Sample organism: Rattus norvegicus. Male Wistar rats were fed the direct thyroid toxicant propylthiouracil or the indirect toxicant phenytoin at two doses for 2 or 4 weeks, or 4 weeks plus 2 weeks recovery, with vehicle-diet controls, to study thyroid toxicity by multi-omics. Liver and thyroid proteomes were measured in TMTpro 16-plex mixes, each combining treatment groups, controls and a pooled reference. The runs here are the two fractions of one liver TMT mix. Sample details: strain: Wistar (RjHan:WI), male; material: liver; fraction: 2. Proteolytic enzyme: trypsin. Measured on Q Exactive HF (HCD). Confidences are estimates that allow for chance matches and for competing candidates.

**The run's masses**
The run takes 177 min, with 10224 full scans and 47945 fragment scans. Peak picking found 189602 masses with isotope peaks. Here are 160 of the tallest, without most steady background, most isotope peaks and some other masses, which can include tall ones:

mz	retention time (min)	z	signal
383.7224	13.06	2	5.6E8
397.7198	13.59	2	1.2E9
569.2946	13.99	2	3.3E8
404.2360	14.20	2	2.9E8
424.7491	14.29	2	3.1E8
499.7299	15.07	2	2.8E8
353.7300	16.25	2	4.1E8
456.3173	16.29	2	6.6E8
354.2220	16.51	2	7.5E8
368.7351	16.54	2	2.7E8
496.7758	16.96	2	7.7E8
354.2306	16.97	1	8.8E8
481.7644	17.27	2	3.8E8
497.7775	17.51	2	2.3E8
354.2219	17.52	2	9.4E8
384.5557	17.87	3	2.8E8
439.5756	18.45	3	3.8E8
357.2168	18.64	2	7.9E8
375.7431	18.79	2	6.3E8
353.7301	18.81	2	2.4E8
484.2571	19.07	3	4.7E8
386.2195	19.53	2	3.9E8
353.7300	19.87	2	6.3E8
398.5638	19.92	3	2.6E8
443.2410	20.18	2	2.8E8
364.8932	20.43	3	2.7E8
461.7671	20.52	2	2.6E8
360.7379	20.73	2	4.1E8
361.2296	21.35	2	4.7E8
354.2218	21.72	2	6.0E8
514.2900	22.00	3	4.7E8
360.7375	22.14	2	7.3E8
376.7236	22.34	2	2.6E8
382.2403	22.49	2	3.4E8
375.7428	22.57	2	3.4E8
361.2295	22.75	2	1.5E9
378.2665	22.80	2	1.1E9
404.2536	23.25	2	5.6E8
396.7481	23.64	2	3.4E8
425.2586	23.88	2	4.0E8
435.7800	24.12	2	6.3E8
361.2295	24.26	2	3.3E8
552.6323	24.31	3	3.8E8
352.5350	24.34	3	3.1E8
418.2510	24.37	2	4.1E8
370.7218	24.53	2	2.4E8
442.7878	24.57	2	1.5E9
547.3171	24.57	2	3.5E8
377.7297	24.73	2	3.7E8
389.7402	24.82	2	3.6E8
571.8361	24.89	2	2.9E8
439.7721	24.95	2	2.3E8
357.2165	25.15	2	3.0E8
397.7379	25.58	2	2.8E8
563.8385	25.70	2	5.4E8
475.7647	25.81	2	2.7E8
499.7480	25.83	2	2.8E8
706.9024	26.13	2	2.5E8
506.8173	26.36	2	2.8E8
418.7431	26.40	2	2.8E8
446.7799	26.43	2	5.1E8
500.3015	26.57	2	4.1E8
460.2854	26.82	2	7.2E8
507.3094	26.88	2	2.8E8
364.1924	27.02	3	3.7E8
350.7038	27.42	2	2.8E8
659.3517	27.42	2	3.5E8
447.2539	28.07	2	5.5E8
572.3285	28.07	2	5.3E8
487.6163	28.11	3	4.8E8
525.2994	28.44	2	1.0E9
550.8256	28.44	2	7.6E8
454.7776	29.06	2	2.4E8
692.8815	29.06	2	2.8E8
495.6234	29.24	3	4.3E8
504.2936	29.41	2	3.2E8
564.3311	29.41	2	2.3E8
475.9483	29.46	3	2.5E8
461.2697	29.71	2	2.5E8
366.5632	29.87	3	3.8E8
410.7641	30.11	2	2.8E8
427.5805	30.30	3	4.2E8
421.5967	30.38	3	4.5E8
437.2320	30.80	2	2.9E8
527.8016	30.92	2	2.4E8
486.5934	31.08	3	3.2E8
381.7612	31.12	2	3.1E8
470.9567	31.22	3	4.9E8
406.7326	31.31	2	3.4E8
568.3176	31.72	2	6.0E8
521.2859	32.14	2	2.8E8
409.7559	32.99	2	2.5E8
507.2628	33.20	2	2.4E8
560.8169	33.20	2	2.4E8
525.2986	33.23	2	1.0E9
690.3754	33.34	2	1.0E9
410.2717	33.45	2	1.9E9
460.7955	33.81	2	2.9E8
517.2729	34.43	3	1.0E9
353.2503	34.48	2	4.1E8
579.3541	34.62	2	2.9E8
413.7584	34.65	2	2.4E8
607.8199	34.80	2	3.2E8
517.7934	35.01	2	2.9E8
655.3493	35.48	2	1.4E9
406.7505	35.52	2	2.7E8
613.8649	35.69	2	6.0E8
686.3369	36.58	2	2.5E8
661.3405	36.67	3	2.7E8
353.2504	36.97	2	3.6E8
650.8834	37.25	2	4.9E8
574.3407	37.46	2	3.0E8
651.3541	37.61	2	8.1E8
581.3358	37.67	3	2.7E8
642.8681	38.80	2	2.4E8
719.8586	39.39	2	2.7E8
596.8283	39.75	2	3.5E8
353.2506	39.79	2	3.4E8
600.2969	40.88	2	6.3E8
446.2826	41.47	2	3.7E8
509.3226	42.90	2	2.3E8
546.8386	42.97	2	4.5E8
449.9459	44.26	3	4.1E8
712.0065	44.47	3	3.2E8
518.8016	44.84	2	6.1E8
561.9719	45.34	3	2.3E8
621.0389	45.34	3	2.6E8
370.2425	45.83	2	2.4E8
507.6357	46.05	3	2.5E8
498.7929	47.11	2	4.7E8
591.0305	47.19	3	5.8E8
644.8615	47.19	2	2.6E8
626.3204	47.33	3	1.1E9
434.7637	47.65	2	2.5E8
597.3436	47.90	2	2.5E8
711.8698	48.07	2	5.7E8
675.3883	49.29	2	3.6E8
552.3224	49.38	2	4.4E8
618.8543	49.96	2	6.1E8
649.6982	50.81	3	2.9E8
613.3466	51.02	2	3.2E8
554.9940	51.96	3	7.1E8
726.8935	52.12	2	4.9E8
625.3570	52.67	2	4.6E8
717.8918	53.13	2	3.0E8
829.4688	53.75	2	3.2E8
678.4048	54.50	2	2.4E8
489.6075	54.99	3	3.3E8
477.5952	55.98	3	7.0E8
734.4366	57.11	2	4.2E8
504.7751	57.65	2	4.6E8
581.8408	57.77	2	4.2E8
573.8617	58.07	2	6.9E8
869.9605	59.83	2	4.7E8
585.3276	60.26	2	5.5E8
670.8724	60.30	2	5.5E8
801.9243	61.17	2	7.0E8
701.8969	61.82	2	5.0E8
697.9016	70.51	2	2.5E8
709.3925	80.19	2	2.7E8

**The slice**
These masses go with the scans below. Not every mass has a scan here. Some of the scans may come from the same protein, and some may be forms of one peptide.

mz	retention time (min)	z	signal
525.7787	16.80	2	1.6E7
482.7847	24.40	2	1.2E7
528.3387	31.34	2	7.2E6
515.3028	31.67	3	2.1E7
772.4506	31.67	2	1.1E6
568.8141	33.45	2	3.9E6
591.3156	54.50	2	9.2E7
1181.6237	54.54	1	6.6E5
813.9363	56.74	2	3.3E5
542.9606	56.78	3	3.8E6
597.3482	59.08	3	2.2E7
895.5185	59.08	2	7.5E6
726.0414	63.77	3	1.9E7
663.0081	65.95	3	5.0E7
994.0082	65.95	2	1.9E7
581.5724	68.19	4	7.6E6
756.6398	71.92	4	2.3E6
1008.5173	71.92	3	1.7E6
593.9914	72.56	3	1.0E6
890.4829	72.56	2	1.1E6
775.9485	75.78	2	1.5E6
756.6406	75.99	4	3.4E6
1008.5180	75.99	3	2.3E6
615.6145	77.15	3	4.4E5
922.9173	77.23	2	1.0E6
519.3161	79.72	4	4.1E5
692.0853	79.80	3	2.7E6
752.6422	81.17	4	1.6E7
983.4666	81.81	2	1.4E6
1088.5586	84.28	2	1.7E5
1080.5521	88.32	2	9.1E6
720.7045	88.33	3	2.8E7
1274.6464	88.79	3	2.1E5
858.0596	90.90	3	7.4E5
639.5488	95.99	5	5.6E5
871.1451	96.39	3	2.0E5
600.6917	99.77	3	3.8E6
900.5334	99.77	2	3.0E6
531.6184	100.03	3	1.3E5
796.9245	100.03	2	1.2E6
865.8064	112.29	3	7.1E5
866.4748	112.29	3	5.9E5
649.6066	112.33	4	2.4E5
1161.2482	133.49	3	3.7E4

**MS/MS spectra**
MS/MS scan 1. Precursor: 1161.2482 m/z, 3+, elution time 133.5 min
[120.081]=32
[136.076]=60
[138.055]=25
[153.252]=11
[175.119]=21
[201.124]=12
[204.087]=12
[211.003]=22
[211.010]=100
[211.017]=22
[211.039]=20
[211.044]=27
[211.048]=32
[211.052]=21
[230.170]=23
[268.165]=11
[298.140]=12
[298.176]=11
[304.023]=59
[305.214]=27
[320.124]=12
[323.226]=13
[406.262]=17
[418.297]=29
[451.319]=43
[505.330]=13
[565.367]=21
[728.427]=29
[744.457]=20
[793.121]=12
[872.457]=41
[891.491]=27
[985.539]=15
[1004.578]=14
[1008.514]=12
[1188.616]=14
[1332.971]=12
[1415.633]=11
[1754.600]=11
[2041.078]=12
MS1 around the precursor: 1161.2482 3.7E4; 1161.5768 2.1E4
Explained peaks: y1 at 175.12 | y8 at 872.46 | y9 at 985.54 | b1 at 418.30 | b2 at 565.37 | b3 at 728.43 | b4 at 891.49 | b5 at 1004.58 | b7-H2O at 1188.62 | F immonium at 120.08 | Y immonium at 136.08 | whole tag at 305.21
Match: (+304.21)-IFYYIDSLSYTVDAFDYDLPTGQISNR at M+1 (highly likely)
Protein: Regucalcin (Rgn, Q03336)

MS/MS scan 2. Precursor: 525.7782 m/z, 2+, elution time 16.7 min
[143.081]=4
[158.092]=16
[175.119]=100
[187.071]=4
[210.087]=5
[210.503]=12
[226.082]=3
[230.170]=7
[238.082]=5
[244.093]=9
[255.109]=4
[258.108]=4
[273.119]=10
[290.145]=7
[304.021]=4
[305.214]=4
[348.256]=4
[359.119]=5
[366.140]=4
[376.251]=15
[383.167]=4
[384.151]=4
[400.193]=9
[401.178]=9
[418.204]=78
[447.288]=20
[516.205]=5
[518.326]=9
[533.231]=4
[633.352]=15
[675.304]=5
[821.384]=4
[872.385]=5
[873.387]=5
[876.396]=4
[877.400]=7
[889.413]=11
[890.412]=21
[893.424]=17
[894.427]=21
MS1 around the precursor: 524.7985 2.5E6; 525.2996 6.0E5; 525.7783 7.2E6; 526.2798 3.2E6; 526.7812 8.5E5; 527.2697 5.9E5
Explained peaks: y1 at 175.12 | y2 at 290.15 | y3 at 418.20 | y4 at 533.23 | y6 at 675.30 | b1 at 376.25 | b2 at 447.29 | b3 at 518.33 | b4 at 633.35 | y1-NH3 at 158.09 | y2-NH3 at 273.12 | y3-H2O at 400.19 | y3-NH3 at 401.18 | y4-NH3 at 516.21 | a1 at 348.26 | AA internal at 143.08 | AD internal at 187.07 | DQ internal at 244.09 | AAD internal at 258.11 | DQD internal at 359.12 | whole tag at 305.21
Match: (+304.21)-AAADQDR (almost certain)
Protein: Atypical kinase COQ8A, mitochondrial (Coq8a, Q5BJQ0)

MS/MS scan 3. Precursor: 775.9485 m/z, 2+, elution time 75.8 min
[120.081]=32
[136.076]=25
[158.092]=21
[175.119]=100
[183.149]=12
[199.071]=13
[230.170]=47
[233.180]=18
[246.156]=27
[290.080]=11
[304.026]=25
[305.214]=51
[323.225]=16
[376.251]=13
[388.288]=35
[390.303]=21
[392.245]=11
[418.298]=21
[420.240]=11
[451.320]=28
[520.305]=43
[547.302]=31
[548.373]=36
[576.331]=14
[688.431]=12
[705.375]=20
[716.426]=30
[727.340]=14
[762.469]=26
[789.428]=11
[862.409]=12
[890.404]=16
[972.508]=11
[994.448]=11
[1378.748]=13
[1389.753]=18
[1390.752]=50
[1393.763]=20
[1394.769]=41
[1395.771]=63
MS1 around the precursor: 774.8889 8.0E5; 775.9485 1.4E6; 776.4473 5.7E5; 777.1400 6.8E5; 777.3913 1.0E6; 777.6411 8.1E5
Explained peaks: y1 at 175.12 | y4 at 547.30 | y6 at 789.43 | b4 at 762.47 | y1-NH3 at 158.09 | b2-H2O at 199.07 | whole tag at 305.21
Match: (+42.01)-SSIK(+304.21)IEC(+57.02)VLR (highly likely)
Protein: Regucalcin (Rgn, Q03336)

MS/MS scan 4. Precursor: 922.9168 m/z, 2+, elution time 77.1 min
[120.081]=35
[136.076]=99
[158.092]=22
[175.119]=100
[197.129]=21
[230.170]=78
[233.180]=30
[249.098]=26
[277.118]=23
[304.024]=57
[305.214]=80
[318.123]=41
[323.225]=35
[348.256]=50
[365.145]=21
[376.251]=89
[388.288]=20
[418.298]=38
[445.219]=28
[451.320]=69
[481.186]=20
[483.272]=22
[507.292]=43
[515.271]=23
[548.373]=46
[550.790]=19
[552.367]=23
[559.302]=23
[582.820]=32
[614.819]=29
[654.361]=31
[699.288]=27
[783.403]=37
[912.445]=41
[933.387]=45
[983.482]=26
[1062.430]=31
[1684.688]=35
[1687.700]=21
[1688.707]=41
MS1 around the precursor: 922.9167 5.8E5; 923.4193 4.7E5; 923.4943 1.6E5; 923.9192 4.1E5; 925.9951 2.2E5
Explained peaks: y1 at 175.12 | y5 at 699.29 | y7 at 933.39 | y8 at 1062.43 | b1 at 376.25 | b2 at 507.29 | b3 at 654.36 | b4 at 783.40 | b5 at 912.45 | b6 at 983.48 | y1-NH3 at 158.09 | y2-NH3 at 318.12 | y3-NH3 at 481.19 | a1 at 348.26 | FE internal at 277.12 | YSN internal at 365.15 | F immonium at 120.08 | Y immonium at 136.08 | whole tag at 305.21
Match: (+304.21)-AMFEEAYSNYC(+57.02)R (almost certain)
Protein: Atypical kinase COQ8A, mitochondrial (Coq8a, Q5BJQ0)

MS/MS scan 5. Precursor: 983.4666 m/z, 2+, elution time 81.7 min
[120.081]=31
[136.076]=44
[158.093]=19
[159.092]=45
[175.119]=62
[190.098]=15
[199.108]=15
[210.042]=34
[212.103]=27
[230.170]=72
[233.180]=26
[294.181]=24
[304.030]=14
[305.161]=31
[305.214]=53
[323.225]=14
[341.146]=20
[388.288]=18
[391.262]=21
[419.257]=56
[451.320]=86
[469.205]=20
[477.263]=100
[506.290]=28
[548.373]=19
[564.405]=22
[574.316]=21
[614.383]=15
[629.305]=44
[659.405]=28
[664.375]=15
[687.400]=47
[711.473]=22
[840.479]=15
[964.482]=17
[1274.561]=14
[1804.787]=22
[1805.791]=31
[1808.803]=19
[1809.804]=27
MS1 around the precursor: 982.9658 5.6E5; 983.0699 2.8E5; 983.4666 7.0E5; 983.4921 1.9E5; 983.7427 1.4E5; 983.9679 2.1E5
Explained peaks: y1 at 175.12 | y5 at 629.31 | b1 at 419.26 | b2 at 506.29 | b6 at 964.48 | y1-NH3 at 158.09 | y2-NH3 at 305.16 | a1 at 391.26 | a3 at 664.38 | F immonium at 120.08 | Y immonium at 136.08 | W immonium at 159.09 | whole tag at 305.21
Match: (+304.21)-NSWGSQWGESGYFR at M+1 (highly likely)
Protein: Dipeptidyl peptidase 1 (Ctsc, P80067)

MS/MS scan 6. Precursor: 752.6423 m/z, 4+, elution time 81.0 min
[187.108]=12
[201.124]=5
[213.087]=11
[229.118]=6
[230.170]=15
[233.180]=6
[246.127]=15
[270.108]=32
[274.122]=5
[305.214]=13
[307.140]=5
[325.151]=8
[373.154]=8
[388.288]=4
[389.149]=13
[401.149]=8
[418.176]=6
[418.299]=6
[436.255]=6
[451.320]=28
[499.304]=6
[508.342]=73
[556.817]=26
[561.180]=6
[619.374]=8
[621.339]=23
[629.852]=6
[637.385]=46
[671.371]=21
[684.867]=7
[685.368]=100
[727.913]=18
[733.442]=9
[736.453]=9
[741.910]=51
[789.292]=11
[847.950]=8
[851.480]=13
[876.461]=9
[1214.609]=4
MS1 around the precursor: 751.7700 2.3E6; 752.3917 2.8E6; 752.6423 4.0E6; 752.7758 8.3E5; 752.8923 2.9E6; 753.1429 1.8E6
Explained peaks: y1 at 451.32 | y2 at 508.34 | y3 at 637.39 | y4 at 736.45 | y5 at 851.48 | b1 at 436.26 | b3++ at 499.30 | b4++ at 556.82 | b5++ at 621.34 | b6++ at 685.37 | b7++ at 741.91 | b9++ at 847.95 | b10++ at 876.46 | y3-H2O at 619.37 | ID-CO internal at 201.12 | PD internal at 213.09 | ID internal at 229.12 | C(+57.02)I-CO internal at 246.13 | PDG internal at 270.11 | C(+57.02)I internal at 274.12 | C(+57.02)ID internal at 389.15 | PDGM internal at 401.15 | PDGMC(+57.02) internal at 561.18 | whole tag at 305.21
Match: (+304.21)-MEK(+304.21)DEQIPDGMC(+57.02)IDVEGK(+304.21) at M+1 (almost certain)
Protein: Regucalcin (Rgn, Q03336)

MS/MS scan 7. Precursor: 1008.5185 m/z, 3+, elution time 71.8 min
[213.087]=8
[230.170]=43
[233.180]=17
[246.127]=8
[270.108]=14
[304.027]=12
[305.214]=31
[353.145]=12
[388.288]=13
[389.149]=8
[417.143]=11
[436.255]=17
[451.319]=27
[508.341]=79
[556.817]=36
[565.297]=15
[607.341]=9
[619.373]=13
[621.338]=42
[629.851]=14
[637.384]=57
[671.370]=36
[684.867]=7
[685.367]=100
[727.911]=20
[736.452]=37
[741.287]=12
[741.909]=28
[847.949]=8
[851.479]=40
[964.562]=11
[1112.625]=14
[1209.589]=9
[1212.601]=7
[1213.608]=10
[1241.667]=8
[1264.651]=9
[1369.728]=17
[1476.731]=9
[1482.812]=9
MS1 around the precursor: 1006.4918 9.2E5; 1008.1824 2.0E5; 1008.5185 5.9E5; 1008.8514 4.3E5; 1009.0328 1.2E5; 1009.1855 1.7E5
Explained peaks: y1 at 451.32 | y2 at 508.34 | y3 at 637.38 | y4 at 736.45 | y5 at 851.48 | y6 at 964.56 | b1 at 436.26 | b2 at 565.30 | b4 at 1112.63 | b4++ at 556.82 | b5 at 1241.67 | b5++ at 621.34 | b6 at 1369.73 | b6++ at 685.37 | b7 at 1482.81 | b7++ at 741.91 | b9++ at 847.95 | y3-H2O at 619.37 | y9-CH4SO at 1264.65 | y11-CH4SO at 1476.73 | PD internal at 213.09 | PDG internal at 270.11 | C(+57.02)ID internal at 389.15 | PDGM(+15.99) internal at 417.14 | whole tag at 305.21
Match: (+304.21)-MEK(+304.21)DEQIPDGM(+15.99)C(+57.02)IDVEGK(+304.21) at M+1 (almost certain)
Protein: Regucalcin (Rgn, Q03336)

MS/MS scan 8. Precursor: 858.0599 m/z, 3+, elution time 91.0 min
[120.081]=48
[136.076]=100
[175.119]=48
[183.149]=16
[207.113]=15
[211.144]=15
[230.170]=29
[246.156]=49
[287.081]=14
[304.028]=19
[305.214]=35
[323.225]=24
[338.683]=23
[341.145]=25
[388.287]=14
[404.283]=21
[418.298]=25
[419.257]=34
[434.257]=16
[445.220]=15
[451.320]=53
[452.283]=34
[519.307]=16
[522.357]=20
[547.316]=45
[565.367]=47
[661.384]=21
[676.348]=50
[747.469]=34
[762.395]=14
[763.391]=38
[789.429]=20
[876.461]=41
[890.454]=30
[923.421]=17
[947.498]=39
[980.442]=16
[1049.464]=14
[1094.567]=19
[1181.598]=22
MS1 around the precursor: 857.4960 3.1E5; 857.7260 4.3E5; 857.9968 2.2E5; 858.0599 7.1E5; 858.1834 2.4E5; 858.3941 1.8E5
Explained peaks: y1 at 175.12 | y2 at 246.16 | y7 at 789.43 | y8 at 876.46 | y9 at 947.50 | y10 at 1094.57 | y11 at 1181.60 | b1 at 419.26 | b2 at 547.32 | b4 at 763.39 | b5 at 923.42 | b6 at 980.44 | b7-H2O at 1049.46 | F immonium at 120.08 | Y immonium at 136.08 | whole tag at 305.21
Match: (+304.21)-NQESC(+57.02)GSC(+57.02)YSFASLGMLEAR at M+1 (almost certain)
Protein: Dipeptidyl peptidase 1 (Ctsc, P80067)

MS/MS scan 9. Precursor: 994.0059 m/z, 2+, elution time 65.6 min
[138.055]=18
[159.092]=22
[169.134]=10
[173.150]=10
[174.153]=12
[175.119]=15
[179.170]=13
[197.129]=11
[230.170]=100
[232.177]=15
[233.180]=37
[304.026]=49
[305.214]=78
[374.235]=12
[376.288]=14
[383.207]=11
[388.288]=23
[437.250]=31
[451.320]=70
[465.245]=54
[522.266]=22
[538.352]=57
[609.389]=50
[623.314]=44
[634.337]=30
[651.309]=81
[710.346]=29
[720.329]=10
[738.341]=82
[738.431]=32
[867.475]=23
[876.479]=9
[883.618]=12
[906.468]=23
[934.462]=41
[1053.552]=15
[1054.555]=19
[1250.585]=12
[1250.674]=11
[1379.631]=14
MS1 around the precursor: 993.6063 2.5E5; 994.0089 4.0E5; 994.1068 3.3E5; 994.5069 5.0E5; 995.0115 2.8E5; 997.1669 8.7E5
Explained peaks: y1 at 451.32 | y2 at 538.35 | y3 at 609.39 | y4 at 738.43 | y5 at 867.48 | y6 at 1053.55 | b1 at 465.25 | b2 at 522.27 | b3 at 651.31 | b4 at 738.34 | b6 at 934.46 | b4-H2O at 720.33 | a1 at 437.25 | a3 at 623.31 | a4 at 710.35 | a6 at 906.47 | PV-CO internal at 169.13 | PV internal at 197.13 | PVW internal at 383.21 | W immonium at 159.09 | whole tag at 305.21 | y6 isotope at 1054.56
Match: (+304.21)-C(+57.02)GESPVWEEASK(+304.21) (almost certain)
Protein: Regucalcin (Rgn, Q03336)

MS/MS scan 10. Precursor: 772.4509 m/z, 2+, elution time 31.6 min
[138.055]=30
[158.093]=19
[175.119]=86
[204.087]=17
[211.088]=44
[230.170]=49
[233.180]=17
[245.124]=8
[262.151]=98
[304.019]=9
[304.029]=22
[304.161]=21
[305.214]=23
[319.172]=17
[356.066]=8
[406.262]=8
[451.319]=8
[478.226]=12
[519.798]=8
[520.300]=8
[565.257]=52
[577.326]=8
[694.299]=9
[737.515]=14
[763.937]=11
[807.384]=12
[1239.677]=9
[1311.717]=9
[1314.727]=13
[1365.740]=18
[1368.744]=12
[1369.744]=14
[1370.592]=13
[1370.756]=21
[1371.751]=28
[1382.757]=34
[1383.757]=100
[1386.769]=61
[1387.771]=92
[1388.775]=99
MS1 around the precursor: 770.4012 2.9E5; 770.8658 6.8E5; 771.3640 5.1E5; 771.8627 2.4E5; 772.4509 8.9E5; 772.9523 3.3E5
Explained peaks: y1 at 175.12 | y2 at 262.15 | y4 at 478.23 | y5 at 565.26 | y6 at 694.30 | y7 at 807.38 | b1 at 737.52 | y1-NH3 at 158.09 | y2-NH3 at 245.12 | parent-NH3++ at 763.94 | whole tag at 305.21
Match: (+304.21)-K(+304.21)LESSESR (almost certain)
Protein: Prelamin-A/C (Lmna, P48679)

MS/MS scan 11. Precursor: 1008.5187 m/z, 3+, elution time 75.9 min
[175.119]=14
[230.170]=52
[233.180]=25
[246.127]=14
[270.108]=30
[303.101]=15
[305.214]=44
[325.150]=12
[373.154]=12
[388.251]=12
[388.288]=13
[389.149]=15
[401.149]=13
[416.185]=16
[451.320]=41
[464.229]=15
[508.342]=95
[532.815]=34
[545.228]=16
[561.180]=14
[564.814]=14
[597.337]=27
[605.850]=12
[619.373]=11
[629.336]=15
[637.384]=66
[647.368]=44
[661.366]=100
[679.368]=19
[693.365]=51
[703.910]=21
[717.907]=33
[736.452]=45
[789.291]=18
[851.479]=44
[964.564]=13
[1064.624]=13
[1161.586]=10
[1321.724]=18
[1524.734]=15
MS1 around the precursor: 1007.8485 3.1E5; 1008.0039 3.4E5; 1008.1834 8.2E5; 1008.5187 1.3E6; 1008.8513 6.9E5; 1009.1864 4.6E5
Explained peaks: y1 at 451.32 | y2 at 508.34 | y3 at 637.38 | y4 at 736.45 | y5 at 851.48 | y6 at 964.56 | y11 at 1524.73 | b4++ at 564.81 | b5++ at 629.34 | b6++ at 693.37 | y3-H2O at 619.37 | b4-CH4SO at 1064.62 | b6-CH4SO at 1321.72 | PDG internal at 270.11 | C(+57.02)ID internal at 389.15 | PDGM internal at 401.15 | PDGMC(+57.02) internal at 561.18 | whole tag at 305.21
Match: (+304.21)-M(+15.99)EK(+304.21)DEQIPDGMC(+57.02)IDVEGK(+304.21) at M+1 (almost certain)
Protein: Regucalcin (Rgn, Q03336)

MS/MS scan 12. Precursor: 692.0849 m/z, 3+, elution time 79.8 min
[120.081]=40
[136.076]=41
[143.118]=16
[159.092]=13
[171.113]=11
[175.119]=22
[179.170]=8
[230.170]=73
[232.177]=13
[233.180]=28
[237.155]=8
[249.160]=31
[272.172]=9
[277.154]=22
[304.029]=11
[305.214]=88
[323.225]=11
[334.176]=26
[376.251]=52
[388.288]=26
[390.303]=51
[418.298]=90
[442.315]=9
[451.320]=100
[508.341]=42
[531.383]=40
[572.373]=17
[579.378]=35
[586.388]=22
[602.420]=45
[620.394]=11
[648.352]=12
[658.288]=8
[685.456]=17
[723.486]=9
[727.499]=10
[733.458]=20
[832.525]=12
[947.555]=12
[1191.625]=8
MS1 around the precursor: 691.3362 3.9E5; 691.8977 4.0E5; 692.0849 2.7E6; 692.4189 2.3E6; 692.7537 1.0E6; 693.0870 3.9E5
Explained peaks: y1 at 451.32 | y2++ at 442.32 | b1 at 418.30 | b2 at 531.38 | b3 at 602.42 | b4 at 733.46 | b5 at 832.53 | b6 at 947.56 | b8 at 1191.63 | a1 at 390.30 | whole tag at 305.21
Match: (+304.21)-ILAMVDEDK(+304.21)K(+304.21) (almost certain)
Protein: Regucalcin (Rgn, Q03336)

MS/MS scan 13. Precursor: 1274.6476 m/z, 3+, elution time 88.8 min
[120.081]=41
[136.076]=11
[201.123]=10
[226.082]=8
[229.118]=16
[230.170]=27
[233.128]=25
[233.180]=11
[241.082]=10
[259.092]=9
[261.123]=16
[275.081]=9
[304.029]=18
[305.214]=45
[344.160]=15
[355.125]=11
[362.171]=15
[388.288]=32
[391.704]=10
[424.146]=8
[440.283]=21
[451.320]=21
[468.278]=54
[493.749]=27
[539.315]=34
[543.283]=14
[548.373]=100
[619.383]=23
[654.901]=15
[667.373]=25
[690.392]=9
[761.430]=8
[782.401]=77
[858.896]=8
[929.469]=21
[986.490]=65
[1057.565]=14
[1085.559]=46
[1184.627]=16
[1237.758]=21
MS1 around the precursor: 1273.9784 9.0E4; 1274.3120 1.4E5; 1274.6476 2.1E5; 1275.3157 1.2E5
Explained peaks: y1 at 451.32 | y2 at 548.37 | y5 at 1237.76 | y5++ at 619.38 | y6++ at 654.90 | b1 at 468.28 | b2 at 539.32 | b3 at 667.37 | b4 at 782.40 | b5 at 929.47 | b6 at 986.49 | b7 at 1085.56 | b8 at 1184.63 | a1 at 440.28 | a7 at 1057.57 | VE-CO internal at 201.12 | VE internal at 229.12 | PY-CO internal at 233.13 | EE-H2O internal at 241.08 | EE internal at 259.09 | PY internal at 261.12 | NC(+57.02) internal at 275.08 | PYT-H2O internal at 344.16 | PYT internal at 362.17 | PC(+57.02)K(+304.21) internal at 690.39 | APC(+57.02)K(+304.21) internal at 761.43 | F immonium at 120.08 | Y immonium at 136.08 | whole tag at 305.21
Match: (+304.21)-YAQDFGVVEENC(+57.02)FPYTATDAPC(+57.02)K(+304.21)PK(+304.21) at M+2 (almost certain)
Protein: Dipeptidyl peptidase 1 (Ctsc, P80067)

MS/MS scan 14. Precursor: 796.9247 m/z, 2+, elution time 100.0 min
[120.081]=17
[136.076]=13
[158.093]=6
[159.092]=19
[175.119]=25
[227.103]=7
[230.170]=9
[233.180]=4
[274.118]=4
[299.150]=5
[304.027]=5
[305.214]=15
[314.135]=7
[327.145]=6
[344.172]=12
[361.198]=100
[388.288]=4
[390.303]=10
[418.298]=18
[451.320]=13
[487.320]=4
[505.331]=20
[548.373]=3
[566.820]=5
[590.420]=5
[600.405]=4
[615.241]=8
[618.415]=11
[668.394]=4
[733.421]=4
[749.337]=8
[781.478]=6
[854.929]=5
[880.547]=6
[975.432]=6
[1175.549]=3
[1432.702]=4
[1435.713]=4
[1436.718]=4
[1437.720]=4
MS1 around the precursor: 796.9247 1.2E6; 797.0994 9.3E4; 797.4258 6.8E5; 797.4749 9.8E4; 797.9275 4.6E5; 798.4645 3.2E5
Explained peaks: y1 at 175.12 | y2 at 361.20 | y5 at 749.34 | y7 at 975.43 | y9 at 1175.55 | b1 at 418.30 | b2 at 505.33 | b3 at 618.42 | y1-NH3 at 158.09 | y2-NH3 at 344.17 | b2-H2O at 487.32 | b3-H2O at 600.41 | a1 at 390.30 | a3 at 590.42 | PE internal at 227.10 | SW internal at 274.12 | PES internal at 314.14 | PESWD internal at 615.24 | W immonium at 159.09 | whole tag at 305.21
Match: (+304.21)-LSLPESWDWR (almost certain)
Protein: Dipeptidyl peptidase 1 (Ctsc, P80067)

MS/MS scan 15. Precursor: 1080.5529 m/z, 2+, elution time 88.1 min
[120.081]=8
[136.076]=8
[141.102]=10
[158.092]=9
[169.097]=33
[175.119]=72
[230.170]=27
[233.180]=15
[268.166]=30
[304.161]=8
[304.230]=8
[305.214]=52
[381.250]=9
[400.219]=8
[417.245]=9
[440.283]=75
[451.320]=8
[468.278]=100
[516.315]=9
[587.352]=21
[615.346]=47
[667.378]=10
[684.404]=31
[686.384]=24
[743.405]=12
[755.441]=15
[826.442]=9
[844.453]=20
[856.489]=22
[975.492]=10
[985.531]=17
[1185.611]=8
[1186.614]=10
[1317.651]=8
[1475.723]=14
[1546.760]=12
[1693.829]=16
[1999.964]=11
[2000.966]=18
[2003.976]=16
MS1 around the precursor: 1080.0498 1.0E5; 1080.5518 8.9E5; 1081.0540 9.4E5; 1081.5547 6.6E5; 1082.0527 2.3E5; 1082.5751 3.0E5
Explained peaks: y1 at 175.12 | y2 at 304.16 | y3 at 417.25 | y4 at 516.32 | y5 at 587.35 | y6 at 684.40 | y7 at 755.44 | y8 at 856.49 | y9 at 985.53 | y11 at 1185.61 | b1 at 468.28 | b2 at 615.35 | b3 at 686.38 | b4 at 743.41 | b5 at 844.45 | b6 at 975.49 | y1-NH3 at 158.09 | y3-NH3 at 400.22 | y6-NH3 at 667.38 | b5-H2O at 826.44 | a1 at 440.28 | AP-CO internal at 141.10 | AP internal at 169.10 | PAV internal at 268.17 | PAVL internal at 381.25 | F immonium at 120.08 | Y immonium at 136.08 | whole tag at 305.21 | y11 isotope at 1186.61
Match: (+304.21)-YFAGTMAEETAPAVLER (almost certain)
Protein: Regucalcin (Rgn, Q03336)

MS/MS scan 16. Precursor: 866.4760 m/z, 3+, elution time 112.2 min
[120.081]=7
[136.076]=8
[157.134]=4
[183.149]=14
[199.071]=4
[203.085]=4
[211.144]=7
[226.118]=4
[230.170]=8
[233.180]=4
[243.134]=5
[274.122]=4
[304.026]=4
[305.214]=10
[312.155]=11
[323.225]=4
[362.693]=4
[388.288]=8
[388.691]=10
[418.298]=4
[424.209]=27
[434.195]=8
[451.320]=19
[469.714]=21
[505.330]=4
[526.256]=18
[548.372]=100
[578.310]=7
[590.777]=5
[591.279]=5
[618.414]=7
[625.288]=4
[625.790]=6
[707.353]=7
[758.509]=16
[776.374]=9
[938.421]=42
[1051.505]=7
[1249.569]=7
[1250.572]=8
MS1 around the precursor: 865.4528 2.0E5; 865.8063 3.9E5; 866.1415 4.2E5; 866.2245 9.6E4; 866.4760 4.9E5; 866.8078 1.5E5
Explained peaks: y1 at 451.32 | y2 at 548.37 | y4 at 758.51 | b3 at 578.31 | b4 at 707.35 | b6 at 938.42 | b7 at 1051.51 | b9-H2O at 1249.57 | IP-CO internal at 183.15 | AM internal at 203.09 | IP internal at 211.14 | IE internal at 243.13 | AMA internal at 274.12 | whole tag at 305.21 | b9-H2O isotope at 1250.57
Match: (+304.21)-GTDEC(+57.02)AIESIAMAAIPIPK(+304.21) at M+2 (highly likely)
Protein: Dipeptidyl peptidase 1 (Ctsc, P80067)

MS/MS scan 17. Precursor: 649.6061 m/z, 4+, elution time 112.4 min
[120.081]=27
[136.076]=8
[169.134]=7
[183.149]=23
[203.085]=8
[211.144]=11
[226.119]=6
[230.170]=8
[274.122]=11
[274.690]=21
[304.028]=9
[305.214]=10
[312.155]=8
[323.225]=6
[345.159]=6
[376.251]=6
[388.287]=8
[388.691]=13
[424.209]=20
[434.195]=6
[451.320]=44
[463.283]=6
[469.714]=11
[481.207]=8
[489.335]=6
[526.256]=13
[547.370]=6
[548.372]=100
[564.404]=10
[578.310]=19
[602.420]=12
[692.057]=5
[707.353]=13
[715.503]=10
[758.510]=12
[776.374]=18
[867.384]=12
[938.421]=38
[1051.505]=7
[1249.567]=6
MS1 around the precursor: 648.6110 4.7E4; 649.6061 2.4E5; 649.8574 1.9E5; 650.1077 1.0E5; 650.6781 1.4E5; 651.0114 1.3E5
Explained peaks: y1 at 451.32 | y2 at 548.37 | y2++ at 274.69 | y4 at 758.51 | b2 at 463.28 | b3 at 578.31 | b4 at 707.35 | b5 at 867.38 | b6 at 938.42 | b7 at 1051.51 | b9-H2O at 1249.57 | IP-CO internal at 183.15 | AM internal at 203.09 | IP internal at 211.14 | AMA internal at 274.12 | C(+57.02)AI internal at 345.16 | whole tag at 305.21
Match: (+304.21)-GTDEC(+57.02)AIESIAMAAIPIPK(+304.21) (almost certain)
Protein: Dipeptidyl peptidase 1 (Ctsc, P80067)

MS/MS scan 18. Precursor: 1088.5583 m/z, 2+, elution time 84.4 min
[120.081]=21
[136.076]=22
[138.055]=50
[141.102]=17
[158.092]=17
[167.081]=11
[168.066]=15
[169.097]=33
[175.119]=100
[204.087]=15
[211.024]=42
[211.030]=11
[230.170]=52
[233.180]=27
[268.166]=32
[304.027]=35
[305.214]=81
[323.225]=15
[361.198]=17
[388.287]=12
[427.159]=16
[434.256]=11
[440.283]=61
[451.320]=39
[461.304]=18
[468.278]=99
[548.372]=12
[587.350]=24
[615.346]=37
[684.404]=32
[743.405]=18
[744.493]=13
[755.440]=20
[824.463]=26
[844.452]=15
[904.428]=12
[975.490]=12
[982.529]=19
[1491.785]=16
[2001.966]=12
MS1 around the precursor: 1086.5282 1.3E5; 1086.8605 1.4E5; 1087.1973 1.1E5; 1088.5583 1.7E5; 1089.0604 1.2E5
Relative to scan 15, this peptide measures about 16.01 Da heavier. Shared peaks include that scan's b1, b2, b4, b5, y1, y5, y6 and y7.
Explained peaks: y1 at 175.12 | y5 at 587.35 | y6 at 684.40 | y7 at 755.44 | b1 at 468.28 | b2 at 615.35 | b4 at 743.41 | b5 at 844.45 | b16 at 2001.97 | y1-NH3 at 158.09 | a1 at 440.28 | AP-CO internal at 141.10 | AP internal at 169.10 | PAV internal at 268.17 | F immonium at 120.08 | Y immonium at 136.08 | whole tag at 305.21
Match: (+304.21)-YFAGTM(+15.99)AEETAPAVLER (highly likely)
Protein: Regucalcin (Rgn, Q03336)

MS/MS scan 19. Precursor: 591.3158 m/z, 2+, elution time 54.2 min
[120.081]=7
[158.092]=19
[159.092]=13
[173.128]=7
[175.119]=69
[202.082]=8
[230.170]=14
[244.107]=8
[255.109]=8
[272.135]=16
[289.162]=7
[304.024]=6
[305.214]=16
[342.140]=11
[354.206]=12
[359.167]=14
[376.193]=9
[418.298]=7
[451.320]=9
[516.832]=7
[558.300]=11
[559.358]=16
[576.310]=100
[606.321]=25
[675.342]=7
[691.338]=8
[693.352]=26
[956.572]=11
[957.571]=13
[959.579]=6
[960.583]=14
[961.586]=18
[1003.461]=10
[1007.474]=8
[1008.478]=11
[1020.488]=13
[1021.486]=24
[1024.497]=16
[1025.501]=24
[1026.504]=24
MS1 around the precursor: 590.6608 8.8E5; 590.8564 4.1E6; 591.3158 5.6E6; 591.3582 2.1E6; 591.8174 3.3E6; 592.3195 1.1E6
Explained peaks: y1 at 175.12 | y2 at 289.16 | y3 at 376.19 | y5 at 576.31 | y6 at 691.34 | b2 at 606.32 | b3 at 693.35 | y1-NH3 at 158.09 | y2-NH3 at 272.14 | y3-NH3 at 359.17 | y5-H2O at 558.30 | b3-H2O at 675.34 | SN internal at 202.08 | W immonium at 159.09 | whole tag at 305.21
Match: (+304.21)-WDSISNR (almost certain)
Protein: Regucalcin (Rgn, Q03336)

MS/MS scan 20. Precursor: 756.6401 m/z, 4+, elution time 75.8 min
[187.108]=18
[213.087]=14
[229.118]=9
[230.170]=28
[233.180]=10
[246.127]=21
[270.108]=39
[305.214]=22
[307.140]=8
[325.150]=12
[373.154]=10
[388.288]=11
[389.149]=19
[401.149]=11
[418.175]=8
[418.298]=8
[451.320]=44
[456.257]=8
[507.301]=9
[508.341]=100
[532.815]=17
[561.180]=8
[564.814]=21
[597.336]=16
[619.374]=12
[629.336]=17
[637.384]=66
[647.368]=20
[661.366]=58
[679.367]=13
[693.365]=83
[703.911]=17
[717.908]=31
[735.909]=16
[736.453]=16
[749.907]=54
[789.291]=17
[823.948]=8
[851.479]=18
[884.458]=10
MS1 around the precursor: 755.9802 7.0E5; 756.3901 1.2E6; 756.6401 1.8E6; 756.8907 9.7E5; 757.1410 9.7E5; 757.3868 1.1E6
Explained peaks: y1 at 451.32 | y2 at 508.34 | y3 at 637.38 | y4 at 736.45 | y5 at 851.48 | b3++ at 507.30 | b4++ at 564.81 | b5++ at 629.34 | b6++ at 693.37 | b7++ at 749.91 | b10++ at 884.46 | y3-H2O at 619.37 | PD internal at 213.09 | ID internal at 229.12 | PDG internal at 270.11 | C(+57.02)ID internal at 389.15 | PDGM internal at 401.15 | PDGMC(+57.02) internal at 561.18 | whole tag at 305.21
Match: (+304.21)-M(+15.99)EK(+304.21)DEQIPDGMC(+57.02)IDVEGK(+304.21) at M+1 (almost certain)
Protein: Regucalcin (Rgn, Q03336)

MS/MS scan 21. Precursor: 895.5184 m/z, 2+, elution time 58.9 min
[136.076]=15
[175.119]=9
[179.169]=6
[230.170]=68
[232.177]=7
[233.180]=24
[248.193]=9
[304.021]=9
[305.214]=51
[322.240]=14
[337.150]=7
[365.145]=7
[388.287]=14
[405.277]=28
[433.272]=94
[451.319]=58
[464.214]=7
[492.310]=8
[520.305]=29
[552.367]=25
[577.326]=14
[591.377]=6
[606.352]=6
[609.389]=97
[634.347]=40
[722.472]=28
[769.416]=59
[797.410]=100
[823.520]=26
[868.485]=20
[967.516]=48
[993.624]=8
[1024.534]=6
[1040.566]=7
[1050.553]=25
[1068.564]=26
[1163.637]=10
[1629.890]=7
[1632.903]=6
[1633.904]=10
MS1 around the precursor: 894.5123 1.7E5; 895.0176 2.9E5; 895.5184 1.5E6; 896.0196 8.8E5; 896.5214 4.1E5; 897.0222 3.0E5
Explained peaks: y1 at 451.32 | y2 at 552.37 | y3 at 609.39 | y4 at 722.47 | y5 at 823.52 | y7 at 993.62 | b1 at 433.27 | b2 at 520.31 | b3 at 577.33 | b4 at 634.35 | b5 at 797.41 | b7 at 967.52 | b8 at 1068.56 | y3-H2O at 591.38 | b8-H2O at 1050.55 | b9-H2O at 1163.64 | a1 at 405.28 | a2 at 492.31 | a4 at 606.35 | a5 at 769.42 | a8 at 1040.57 | SGGY internal at 365.15 | Y immonium at 136.08 | whole tag at 305.21
Match: (+304.21)-QSGGYVATIGTK(+304.21) (almost certain)
Protein: Regucalcin (Rgn, Q03336)

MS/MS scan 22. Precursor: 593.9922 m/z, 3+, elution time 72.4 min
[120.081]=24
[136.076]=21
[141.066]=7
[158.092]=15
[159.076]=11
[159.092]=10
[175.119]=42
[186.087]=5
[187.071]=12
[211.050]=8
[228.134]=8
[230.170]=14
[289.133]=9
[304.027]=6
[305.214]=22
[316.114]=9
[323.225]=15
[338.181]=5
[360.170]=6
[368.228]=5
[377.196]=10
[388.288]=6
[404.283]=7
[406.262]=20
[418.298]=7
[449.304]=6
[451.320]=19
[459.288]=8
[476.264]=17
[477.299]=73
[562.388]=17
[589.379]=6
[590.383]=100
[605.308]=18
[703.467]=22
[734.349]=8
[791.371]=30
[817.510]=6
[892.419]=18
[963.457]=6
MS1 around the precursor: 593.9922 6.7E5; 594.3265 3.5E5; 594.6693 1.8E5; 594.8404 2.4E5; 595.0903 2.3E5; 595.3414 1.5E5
Explained peaks: y1 at 175.12 | y3 at 377.20 | y4 at 476.26 | y5 at 605.31 | y6 at 734.35 | y7 at 791.37 | y8 at 892.42 | y9 at 963.46 | b1 at 406.26 | b2 at 477.30 | b3 at 590.38 | b4 at 703.47 | b5 at 817.51 | y1-NH3 at 158.09 | y2-NH3 at 289.13 | y3-NH3 at 360.17 | b2-H2O at 459.29 | a2 at 449.30 | a3 at 562.39 | TG-H2O internal at 141.07 | TG internal at 159.08 | NA internal at 186.09 | GE internal at 187.07 | IN internal at 228.13 | GEE internal at 316.11 | whole tag at 305.21
Match: (+304.21)-TALINATGEEVAMR (almost certain)
Protein: Prelamin-A/C (Lmna, P48679)

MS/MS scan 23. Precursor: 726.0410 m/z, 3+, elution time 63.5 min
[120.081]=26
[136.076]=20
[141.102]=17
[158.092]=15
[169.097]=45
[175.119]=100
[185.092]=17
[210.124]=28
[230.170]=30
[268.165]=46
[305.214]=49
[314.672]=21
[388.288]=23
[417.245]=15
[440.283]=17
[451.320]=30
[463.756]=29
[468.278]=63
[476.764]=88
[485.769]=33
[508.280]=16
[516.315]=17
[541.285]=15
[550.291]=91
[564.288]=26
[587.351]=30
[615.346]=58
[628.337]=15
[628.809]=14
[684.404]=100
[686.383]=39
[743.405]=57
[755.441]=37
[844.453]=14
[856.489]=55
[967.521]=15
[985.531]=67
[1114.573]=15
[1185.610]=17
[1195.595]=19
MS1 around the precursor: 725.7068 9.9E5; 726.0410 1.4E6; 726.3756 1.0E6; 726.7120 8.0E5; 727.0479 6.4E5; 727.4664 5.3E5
The same neutral mass as scan 18, at another charge, but 21 min earlier. The peaks in common include scan 18's b1, b2, b4, b5, y1, y5, y6 and y7.
Explained peaks: y1 at 175.12 | y3 at 417.25 | y4 at 516.32 | y5 at 587.35 | y6 at 684.40 | y7 at 755.44 | y8 at 856.49 | y9 at 985.53 | y10 at 1114.57 | y11 at 1185.61 | b1 at 468.28 | b2 at 615.35 | b3 at 686.38 | b4 at 743.41 | b5 at 844.45 | y1-NH3 at 158.09 | y9-H2O at 967.52 | a1 at 440.28 | AP-CO internal at 141.10 | AP internal at 169.10 | PAV internal at 268.17 | F immonium at 120.08 | Y immonium at 136.08 | whole tag at 305.21
Match: (+304.21)-YFAGTM(+15.99)AEETAPAVLER (highly likely)
Protein: Regucalcin (Rgn, Q03336)

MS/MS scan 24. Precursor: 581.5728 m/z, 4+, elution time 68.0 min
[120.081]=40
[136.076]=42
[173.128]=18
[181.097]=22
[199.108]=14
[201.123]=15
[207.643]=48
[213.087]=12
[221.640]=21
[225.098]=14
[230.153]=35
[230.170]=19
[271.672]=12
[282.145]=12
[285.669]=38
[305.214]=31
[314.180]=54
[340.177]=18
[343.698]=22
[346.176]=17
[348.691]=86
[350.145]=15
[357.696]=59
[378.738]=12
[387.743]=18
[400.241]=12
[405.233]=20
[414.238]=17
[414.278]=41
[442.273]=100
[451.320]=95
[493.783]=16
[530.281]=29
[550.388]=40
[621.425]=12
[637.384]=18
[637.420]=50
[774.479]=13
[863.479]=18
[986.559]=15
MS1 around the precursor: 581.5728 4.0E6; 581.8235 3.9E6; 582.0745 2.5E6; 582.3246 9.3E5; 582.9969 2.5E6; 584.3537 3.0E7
Explained peaks: y1 at 451.32 | y2 at 550.39 | y3 at 637.42 | y4 at 774.48 | y4++ at 387.74 | y6 at 986.56 | y6++ at 493.78 | b1 at 442.27 | b1++ at 221.64 | b2++ at 285.67 | b3++ at 314.18 | b4++ at 357.70 | b5++ at 414.24 | y4-H2O++ at 378.74 | b4-H2O++ at 348.69 | b5-H2O++ at 405.23 | b7-H2O++ at 530.28 | a1 at 414.28 | SL-CO internal at 173.13 | SL internal at 201.12 | PD internal at 213.09 | HS internal at 225.10 | PDH internal at 350.15 | F immonium at 120.08 | Y immonium at 136.08 | whole tag at 305.21
Match: (+304.21)-HQGSLYSLFPDHSVK(+304.21) (almost certain)
Protein: Regucalcin (Rgn, Q03336)

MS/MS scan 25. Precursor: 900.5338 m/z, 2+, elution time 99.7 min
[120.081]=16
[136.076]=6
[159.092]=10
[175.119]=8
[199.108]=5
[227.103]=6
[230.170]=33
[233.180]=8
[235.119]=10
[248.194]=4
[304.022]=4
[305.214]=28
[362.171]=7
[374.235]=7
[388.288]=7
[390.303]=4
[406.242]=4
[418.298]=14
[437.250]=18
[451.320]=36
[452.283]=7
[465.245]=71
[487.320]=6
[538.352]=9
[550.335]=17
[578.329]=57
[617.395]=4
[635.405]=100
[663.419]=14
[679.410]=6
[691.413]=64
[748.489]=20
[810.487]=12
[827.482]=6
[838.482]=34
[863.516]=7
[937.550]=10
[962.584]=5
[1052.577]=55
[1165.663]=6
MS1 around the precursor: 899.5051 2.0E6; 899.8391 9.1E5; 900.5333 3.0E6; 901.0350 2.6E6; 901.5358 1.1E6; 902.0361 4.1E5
Explained peaks: y1 at 451.32 | y2 at 538.35 | y3 at 635.41 | y4 at 748.49 | y5 at 863.52 | y6 at 962.58 | b1 at 465.25 | b2 at 578.33 | b3 at 691.41 | b4 at 838.48 | b5 at 937.55 | b6 at 1052.58 | b7 at 1165.66 | y3-H2O at 617.40 | a1 at 437.25 | a2 at 550.34 | a3 at 663.42 | a4 at 810.49 | FVD internal at 362.17 | F immonium at 120.08 | whole tag at 305.21
Match: (+304.21)-C(+57.02)LLFVDIPSK(+304.21) (almost certain)
Protein: Regucalcin (Rgn, Q03336)

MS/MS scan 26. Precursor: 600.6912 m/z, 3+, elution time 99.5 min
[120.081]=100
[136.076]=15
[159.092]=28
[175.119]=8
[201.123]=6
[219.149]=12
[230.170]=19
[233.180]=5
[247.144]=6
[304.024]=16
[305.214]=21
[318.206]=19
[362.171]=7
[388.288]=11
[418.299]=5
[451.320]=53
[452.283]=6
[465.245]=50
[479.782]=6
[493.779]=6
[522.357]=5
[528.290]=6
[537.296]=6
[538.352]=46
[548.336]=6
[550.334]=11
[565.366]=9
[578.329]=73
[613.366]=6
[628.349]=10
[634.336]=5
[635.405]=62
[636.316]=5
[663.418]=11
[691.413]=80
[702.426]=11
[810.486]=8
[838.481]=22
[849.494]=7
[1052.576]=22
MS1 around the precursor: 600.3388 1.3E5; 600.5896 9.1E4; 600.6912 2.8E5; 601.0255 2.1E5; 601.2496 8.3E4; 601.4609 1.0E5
The same neutral mass as scan 25, at another charge and at about the same time. Shared peaks include that scan's b1, b2, b3, b4, b6, y1, y2 and y3.
Explained peaks: y1 at 451.32 | y2 at 538.35 | y3 at 635.41 | y3++ at 318.21 | b1 at 465.25 | b2 at 578.33 | b3 at 691.41 | b4 at 838.48 | b6 at 1052.58 | a2 at 550.33 | a3 at 663.42 | a4 at 810.49 | FV-CO internal at 219.15 | FV internal at 247.14 | FVD internal at 362.17 | F immonium at 120.08 | whole tag at 305.21
Match: (+304.21)-C(+57.02)LLFVDIPSK(+304.21) (almost certain)
Protein: Regucalcin (Rgn, Q03336)

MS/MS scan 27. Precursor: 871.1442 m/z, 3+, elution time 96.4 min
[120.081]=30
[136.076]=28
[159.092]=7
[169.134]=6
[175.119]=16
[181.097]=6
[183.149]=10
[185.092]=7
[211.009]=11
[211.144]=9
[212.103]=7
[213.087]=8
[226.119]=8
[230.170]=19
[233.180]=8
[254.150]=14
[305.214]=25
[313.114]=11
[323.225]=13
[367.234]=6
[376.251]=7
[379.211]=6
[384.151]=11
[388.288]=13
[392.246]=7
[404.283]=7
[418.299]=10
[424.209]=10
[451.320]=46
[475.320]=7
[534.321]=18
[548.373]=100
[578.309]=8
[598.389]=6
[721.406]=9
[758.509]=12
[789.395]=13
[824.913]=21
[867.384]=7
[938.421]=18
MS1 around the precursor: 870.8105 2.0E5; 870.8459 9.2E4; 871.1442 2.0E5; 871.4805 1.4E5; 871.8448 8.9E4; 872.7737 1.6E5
Against scan 17, this peptide measures about 16.02 Da heavier. Shared peaks include scan 17's b3, b5, b6, y1, y2 and y4.
Explained peaks: y1 at 451.32 | y2 at 548.37 | y4 at 758.51 | b3 at 578.31 | b5 at 867.38 | b6 at 938.42 | whole tag at 305.21
Match: (+304.21)-GTDEC(+57.02)AIESIAM(+15.99)AAIPIPK(+304.21) (more likely than not)
Protein: Dipeptidyl peptidase 1 (Ctsc, P80067), if the peptide is right

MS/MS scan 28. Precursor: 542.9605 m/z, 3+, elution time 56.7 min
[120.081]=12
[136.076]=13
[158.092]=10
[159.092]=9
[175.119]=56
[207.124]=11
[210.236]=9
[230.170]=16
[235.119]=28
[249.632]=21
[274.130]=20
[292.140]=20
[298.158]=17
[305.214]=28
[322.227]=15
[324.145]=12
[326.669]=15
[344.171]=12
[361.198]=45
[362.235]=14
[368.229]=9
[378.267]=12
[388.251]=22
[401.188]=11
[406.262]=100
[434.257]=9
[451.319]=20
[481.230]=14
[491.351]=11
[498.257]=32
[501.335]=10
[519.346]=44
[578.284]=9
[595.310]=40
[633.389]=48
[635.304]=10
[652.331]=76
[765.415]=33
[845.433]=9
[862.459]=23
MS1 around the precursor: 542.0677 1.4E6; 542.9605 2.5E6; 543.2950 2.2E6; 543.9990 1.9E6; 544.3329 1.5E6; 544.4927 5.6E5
Explained peaks: y1 at 175.12 | y2 at 361.20 | y3 at 498.26 | y3++ at 249.63 | y4 at 595.31 | y4++ at 298.16 | y5 at 652.33 | y5++ at 326.67 | y6 at 765.42 | b1 at 406.26 | b2 at 519.35 | b3 at 633.39 | b5 at 862.46 | y1-NH3 at 158.09 | y2-NH3 at 344.17 | y3-NH3 at 481.23 | y4-NH3 at 578.28 | y5-NH3 at 635.30 | b2-H2O at 501.34 | b5-NH3 at 845.43 | a1 at 378.27 | a2 at 491.35 | PH-CO internal at 207.12 | PH internal at 235.12 | GPH internal at 292.14 | HW internal at 324.15 | W immonium at 159.09 | whole tag at 305.21
Match: (+304.21)-TLNNDLGPHWR (almost certain)
Protein: Atypical kinase COQ8A, mitochondrial (Coq8a, Q5BJQ0)

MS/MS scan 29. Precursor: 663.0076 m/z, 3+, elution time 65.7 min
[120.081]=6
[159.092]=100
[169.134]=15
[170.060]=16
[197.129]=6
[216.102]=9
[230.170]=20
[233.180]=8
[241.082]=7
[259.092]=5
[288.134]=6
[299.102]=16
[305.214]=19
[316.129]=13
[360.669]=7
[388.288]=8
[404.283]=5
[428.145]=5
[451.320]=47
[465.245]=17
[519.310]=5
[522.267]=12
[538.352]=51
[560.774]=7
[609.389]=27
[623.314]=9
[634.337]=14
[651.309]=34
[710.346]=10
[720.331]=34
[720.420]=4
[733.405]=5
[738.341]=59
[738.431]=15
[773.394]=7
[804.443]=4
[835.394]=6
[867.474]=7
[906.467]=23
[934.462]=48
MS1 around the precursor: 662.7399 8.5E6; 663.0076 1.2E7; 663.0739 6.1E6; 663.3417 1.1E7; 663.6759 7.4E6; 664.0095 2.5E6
The same neutral mass as scan 9, at another charge and at about the same time. Recurring here: that scan's b3, b4, b6, y1, y2, y3, y4 and y5.
Explained peaks: y1 at 451.32 | y2 at 538.35 | y3 at 609.39 | y4 at 738.43 | y5 at 867.47 | b1 at 465.25 | b2 at 522.27 | b3 at 651.31 | b4 at 738.34 | b5 at 835.39 | b6 at 934.46 | y4-H2O at 720.42 | b4-H2O at 720.33 | a3 at 623.31 | a4 at 710.35 | a6 at 906.47 | PV-CO internal at 169.13 | PV internal at 197.13 | EE-H2O internal at 241.08 | EE internal at 259.09 | WE-CO internal at 288.13 | WE internal at 316.13 | W immonium at 159.09 | whole tag at 305.21
Match: (+304.21)-C(+57.02)GESPVWEEASK(+304.21) (almost certain)
Protein: Regucalcin (Rgn, Q03336)

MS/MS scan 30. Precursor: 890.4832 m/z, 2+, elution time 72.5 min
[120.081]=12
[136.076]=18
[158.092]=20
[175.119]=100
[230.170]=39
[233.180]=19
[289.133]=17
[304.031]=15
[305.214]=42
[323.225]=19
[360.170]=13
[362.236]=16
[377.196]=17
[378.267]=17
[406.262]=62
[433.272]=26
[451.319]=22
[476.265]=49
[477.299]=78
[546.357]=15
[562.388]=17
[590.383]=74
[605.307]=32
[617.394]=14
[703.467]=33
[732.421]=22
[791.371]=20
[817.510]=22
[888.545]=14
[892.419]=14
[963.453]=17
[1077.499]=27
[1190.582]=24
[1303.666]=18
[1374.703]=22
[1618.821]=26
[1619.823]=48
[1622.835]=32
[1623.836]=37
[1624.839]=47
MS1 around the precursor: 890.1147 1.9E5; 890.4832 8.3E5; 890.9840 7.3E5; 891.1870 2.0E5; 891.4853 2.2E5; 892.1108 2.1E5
Same neutral mass as scan 22, at another charge and at about the same time. Recurring here: scan 22's b5, y1, y3, y4, y5, y7, y8 and y9.
Explained peaks: y1 at 175.12 | y3 at 377.20 | y4 at 476.27 | y5 at 605.31 | y7 at 791.37 | y8 at 892.42 | y9 at 963.45 | y10 at 1077.50 | y11 at 1190.58 | y12 at 1303.67 | y13 at 1374.70 | b1 at 406.26 | b2 at 477.30 | b3 at 590.38 | b4 at 703.47 | b5 at 817.51 | b6 at 888.55 | y1-NH3 at 158.09 | y2-NH3 at 289.13 | y3-NH3 at 360.17 | a1 at 378.27 | a3 at 562.39 | whole tag at 305.21
Match: (+304.21)-TALINATGEEVAMR (almost certain)
Protein: Prelamin-A/C (Lmna, P48679)

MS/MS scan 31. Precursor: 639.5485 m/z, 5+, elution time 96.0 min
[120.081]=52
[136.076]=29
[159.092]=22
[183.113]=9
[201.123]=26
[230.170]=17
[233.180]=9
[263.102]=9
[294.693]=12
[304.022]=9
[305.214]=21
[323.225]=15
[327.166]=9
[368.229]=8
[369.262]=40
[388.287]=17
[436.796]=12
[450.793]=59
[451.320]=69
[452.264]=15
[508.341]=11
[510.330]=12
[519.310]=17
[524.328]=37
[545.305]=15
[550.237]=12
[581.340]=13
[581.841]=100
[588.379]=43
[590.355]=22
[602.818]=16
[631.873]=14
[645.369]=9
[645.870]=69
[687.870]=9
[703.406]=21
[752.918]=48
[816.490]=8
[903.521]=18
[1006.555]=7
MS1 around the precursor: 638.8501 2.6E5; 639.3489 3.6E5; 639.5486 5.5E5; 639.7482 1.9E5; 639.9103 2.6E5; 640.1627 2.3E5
Explained peaks: y1 at 451.32 | y2 at 588.38 | y2++ at 294.69 | y3 at 703.41 | y4 at 816.49 | y5 at 903.52 | y5++ at 452.26 | y6++ at 545.31 | y7++ at 602.82 | y9++ at 687.87 | b1++ at 369.26 | b2++ at 450.79 | b3++ at 524.33 | b4++ at 581.84 | b5++ at 645.87 | b7++ at 752.92 | IS-H2O internal at 183.11 | IS internal at 201.12 | FD internal at 263.10 | F immonium at 120.08 | Y immonium at 136.08 | W immonium at 159.09 | whole tag at 305.21
Match: (+304.21)-K(+304.21)YFDQVDISNGLDWSLDHK(+304.21) at M+1 (more likely than not); else (+304.21)-K(+304.21)YFDQVDISN(+0.98)GLDWSLDHK(+304.21) (less likely)
Protein: Regucalcin (Rgn, Q03336)

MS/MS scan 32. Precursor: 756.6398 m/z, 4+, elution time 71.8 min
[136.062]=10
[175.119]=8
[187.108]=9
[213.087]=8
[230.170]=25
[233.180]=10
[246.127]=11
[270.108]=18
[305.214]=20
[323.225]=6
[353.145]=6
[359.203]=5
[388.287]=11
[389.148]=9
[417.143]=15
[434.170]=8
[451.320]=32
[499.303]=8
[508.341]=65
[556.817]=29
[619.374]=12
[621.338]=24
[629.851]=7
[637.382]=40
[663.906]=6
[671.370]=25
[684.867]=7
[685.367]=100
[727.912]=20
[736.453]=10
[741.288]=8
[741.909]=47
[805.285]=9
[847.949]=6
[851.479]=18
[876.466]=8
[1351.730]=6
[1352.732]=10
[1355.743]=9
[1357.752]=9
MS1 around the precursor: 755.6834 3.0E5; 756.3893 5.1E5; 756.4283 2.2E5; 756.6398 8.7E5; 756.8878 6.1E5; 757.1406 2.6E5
Explained peaks: y1 at 451.32 | y2 at 508.34 | y3 at 637.38 | y4 at 736.45 | y5 at 851.48 | b3++ at 499.30 | b4++ at 556.82 | b5++ at 621.34 | b6++ at 685.37 | b7++ at 741.91 | b9++ at 847.95 | b10++ at 876.47 | y3-H2O at 619.37 | PD internal at 213.09 | PDG internal at 270.11 | C(+57.02)ID internal at 389.15 | PDGM(+15.99) internal at 417.14 | whole tag at 305.21
Match: (+304.21)-MEK(+304.21)DEQIPDGM(+15.99)C(+57.02)IDVEGK(+304.21) at M+1 (almost certain)
Protein: Regucalcin (Rgn, Q03336)

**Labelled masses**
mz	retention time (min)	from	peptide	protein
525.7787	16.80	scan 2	(+304.21)-AAADQDR	Coq8a
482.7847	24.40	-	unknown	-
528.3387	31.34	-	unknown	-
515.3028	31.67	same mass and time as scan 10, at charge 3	(+304.21)-K(+304.21)LESSESR	Lmna
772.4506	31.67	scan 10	(+304.21)-K(+304.21)LESSESR	Lmna
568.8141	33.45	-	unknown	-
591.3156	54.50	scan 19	(+304.21)-WDSISNR	Rgn
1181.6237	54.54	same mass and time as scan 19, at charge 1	(+304.21)-WDSISNR	Rgn
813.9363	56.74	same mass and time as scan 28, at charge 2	(+304.21)-TLNNDLGPHWR	Coq8a
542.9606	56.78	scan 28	(+304.21)-TLNNDLGPHWR	Coq8a
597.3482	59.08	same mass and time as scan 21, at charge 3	(+304.21)-QSGGYVATIGTK(+304.21)	Rgn
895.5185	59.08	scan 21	(+304.21)-QSGGYVATIGTK(+304.21)	Rgn
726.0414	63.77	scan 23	(+304.21)-YFAGTM(+15.99)AEETAPAVLER	Rgn
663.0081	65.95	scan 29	(+304.21)-C(+57.02)GESPVWEEASK(+304.21)	Rgn
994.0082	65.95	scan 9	(+304.21)-C(+57.02)GESPVWEEASK(+304.21)	Rgn
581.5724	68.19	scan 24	(+304.21)-HQGSLYSLFPDHSVK(+304.21)	Rgn
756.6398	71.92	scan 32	(+304.21)-MEK(+304.21)DEQIPDGM(+15.99)C(+57.02)IDVEGK(+304.21) at M+1	Rgn
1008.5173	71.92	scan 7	(+304.21)-MEK(+304.21)DEQIPDGM(+15.99)C(+57.02)IDVEGK(+304.21) at M+1	Rgn
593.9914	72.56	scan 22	(+304.21)-TALINATGEEVAMR	Lmna
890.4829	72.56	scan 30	(+304.21)-TALINATGEEVAMR	Lmna
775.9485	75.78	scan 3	(+42.01)-SSIK(+304.21)IEC(+57.02)VLR	Rgn
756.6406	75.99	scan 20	(+304.21)-M(+15.99)EK(+304.21)DEQIPDGMC(+57.02)IDVEGK(+304.21) at M+1	Rgn
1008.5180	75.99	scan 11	(+304.21)-M(+15.99)EK(+304.21)DEQIPDGMC(+57.02)IDVEGK(+304.21) at M+1	Rgn
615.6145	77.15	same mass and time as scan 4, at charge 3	(+304.21)-AMFEEAYSNYC(+57.02)R	Coq8a
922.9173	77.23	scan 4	(+304.21)-AMFEEAYSNYC(+57.02)R	Coq8a
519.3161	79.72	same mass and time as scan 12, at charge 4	(+304.21)-ILAMVDEDK(+304.21)K(+304.21)	Rgn
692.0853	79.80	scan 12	(+304.21)-ILAMVDEDK(+304.21)K(+304.21)	Rgn
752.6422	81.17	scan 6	(+304.21)-MEK(+304.21)DEQIPDGMC(+57.02)IDVEGK(+304.21) at M+1	Rgn
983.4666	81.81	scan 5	(+304.21)-NSWGSQWGESGYFR at M+1	Ctsc
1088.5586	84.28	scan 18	(+304.21)-YFAGTM(+15.99)AEETAPAVLER	Rgn
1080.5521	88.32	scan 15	(+304.21)-YFAGTMAEETAPAVLER	Rgn
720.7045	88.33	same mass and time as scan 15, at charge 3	(+304.21)-YFAGTMAEETAPAVLER	Rgn
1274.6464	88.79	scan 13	(+304.21)-YAQDFGVVEENC(+57.02)FPYTATDAPC(+57.02)K(+304.21)PK(+304.21) at M+2	Ctsc
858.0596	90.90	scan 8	(+304.21)-NQESC(+57.02)GSC(+57.02)YSFASLGMLEAR at M+1	Ctsc
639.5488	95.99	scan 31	(+304.21)-K(+304.21)YFDQVDISNGLDWSLDHK(+304.21) at M+1 (uncertain)	Rgn
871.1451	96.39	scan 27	(+304.21)-GTDEC(+57.02)AIESIAM(+15.99)AAIPIPK(+304.21) (uncertain)	Ctsc, if the peptide is right
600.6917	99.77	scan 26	(+304.21)-C(+57.02)LLFVDIPSK(+304.21)	Rgn
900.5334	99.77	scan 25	(+304.21)-C(+57.02)LLFVDIPSK(+304.21)	Rgn
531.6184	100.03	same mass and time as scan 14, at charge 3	(+304.21)-LSLPESWDWR	Ctsc
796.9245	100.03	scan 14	(+304.21)-LSLPESWDWR	Ctsc
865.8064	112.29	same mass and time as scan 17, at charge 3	(+304.21)-GTDEC(+57.02)AIESIAMAAIPIPK(+304.21)	Ctsc
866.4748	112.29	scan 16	(+304.21)-GTDEC(+57.02)AIESIAMAAIPIPK(+304.21) at M+2	Ctsc
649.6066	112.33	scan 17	(+304.21)-GTDEC(+57.02)AIESIAMAAIPIPK(+304.21)	Ctsc
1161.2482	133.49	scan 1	(+304.21)-IFYYIDSLSYTVDAFDYDLPTGQISNR at M+1	Rgn

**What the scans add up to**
- Scans 1, 3, 6, 7, 9, 11, 12, 15, 18, 19, 20, 21, 23, 24, 25, 26, 29, 31 and 32: 11 peptides of Regucalcin (Rgn, Q03336). These scans cover residues 2-11, 16-37, 42-48, 65-76, 89-98, 113-190 and 196-213 of its 299 residues.
- Scans 2, 4 and 28: 3 peptides of Atypical kinase COQ8A, mitochondrial (Coq8a, Q5BJQ0). These scans cover residues 316-326, 529-535 and 632-643 of its 649 residues.
- Scans 5, 8, 13, 14, 16 and 17: 5 peptides of Dipeptidyl peptidase 1 (Ctsc, P80067). These scans cover residues 228-237, 250-269, 309-333, 426-439 and 443-461 of its 462 residues. Scan 27 may belong here too.
- Scans 10, 22 and 30: 2 peptides of Prelamin-A/C (Lmna, P48679). These scans cover residues 420-427 and 528-541 of its 665 residues.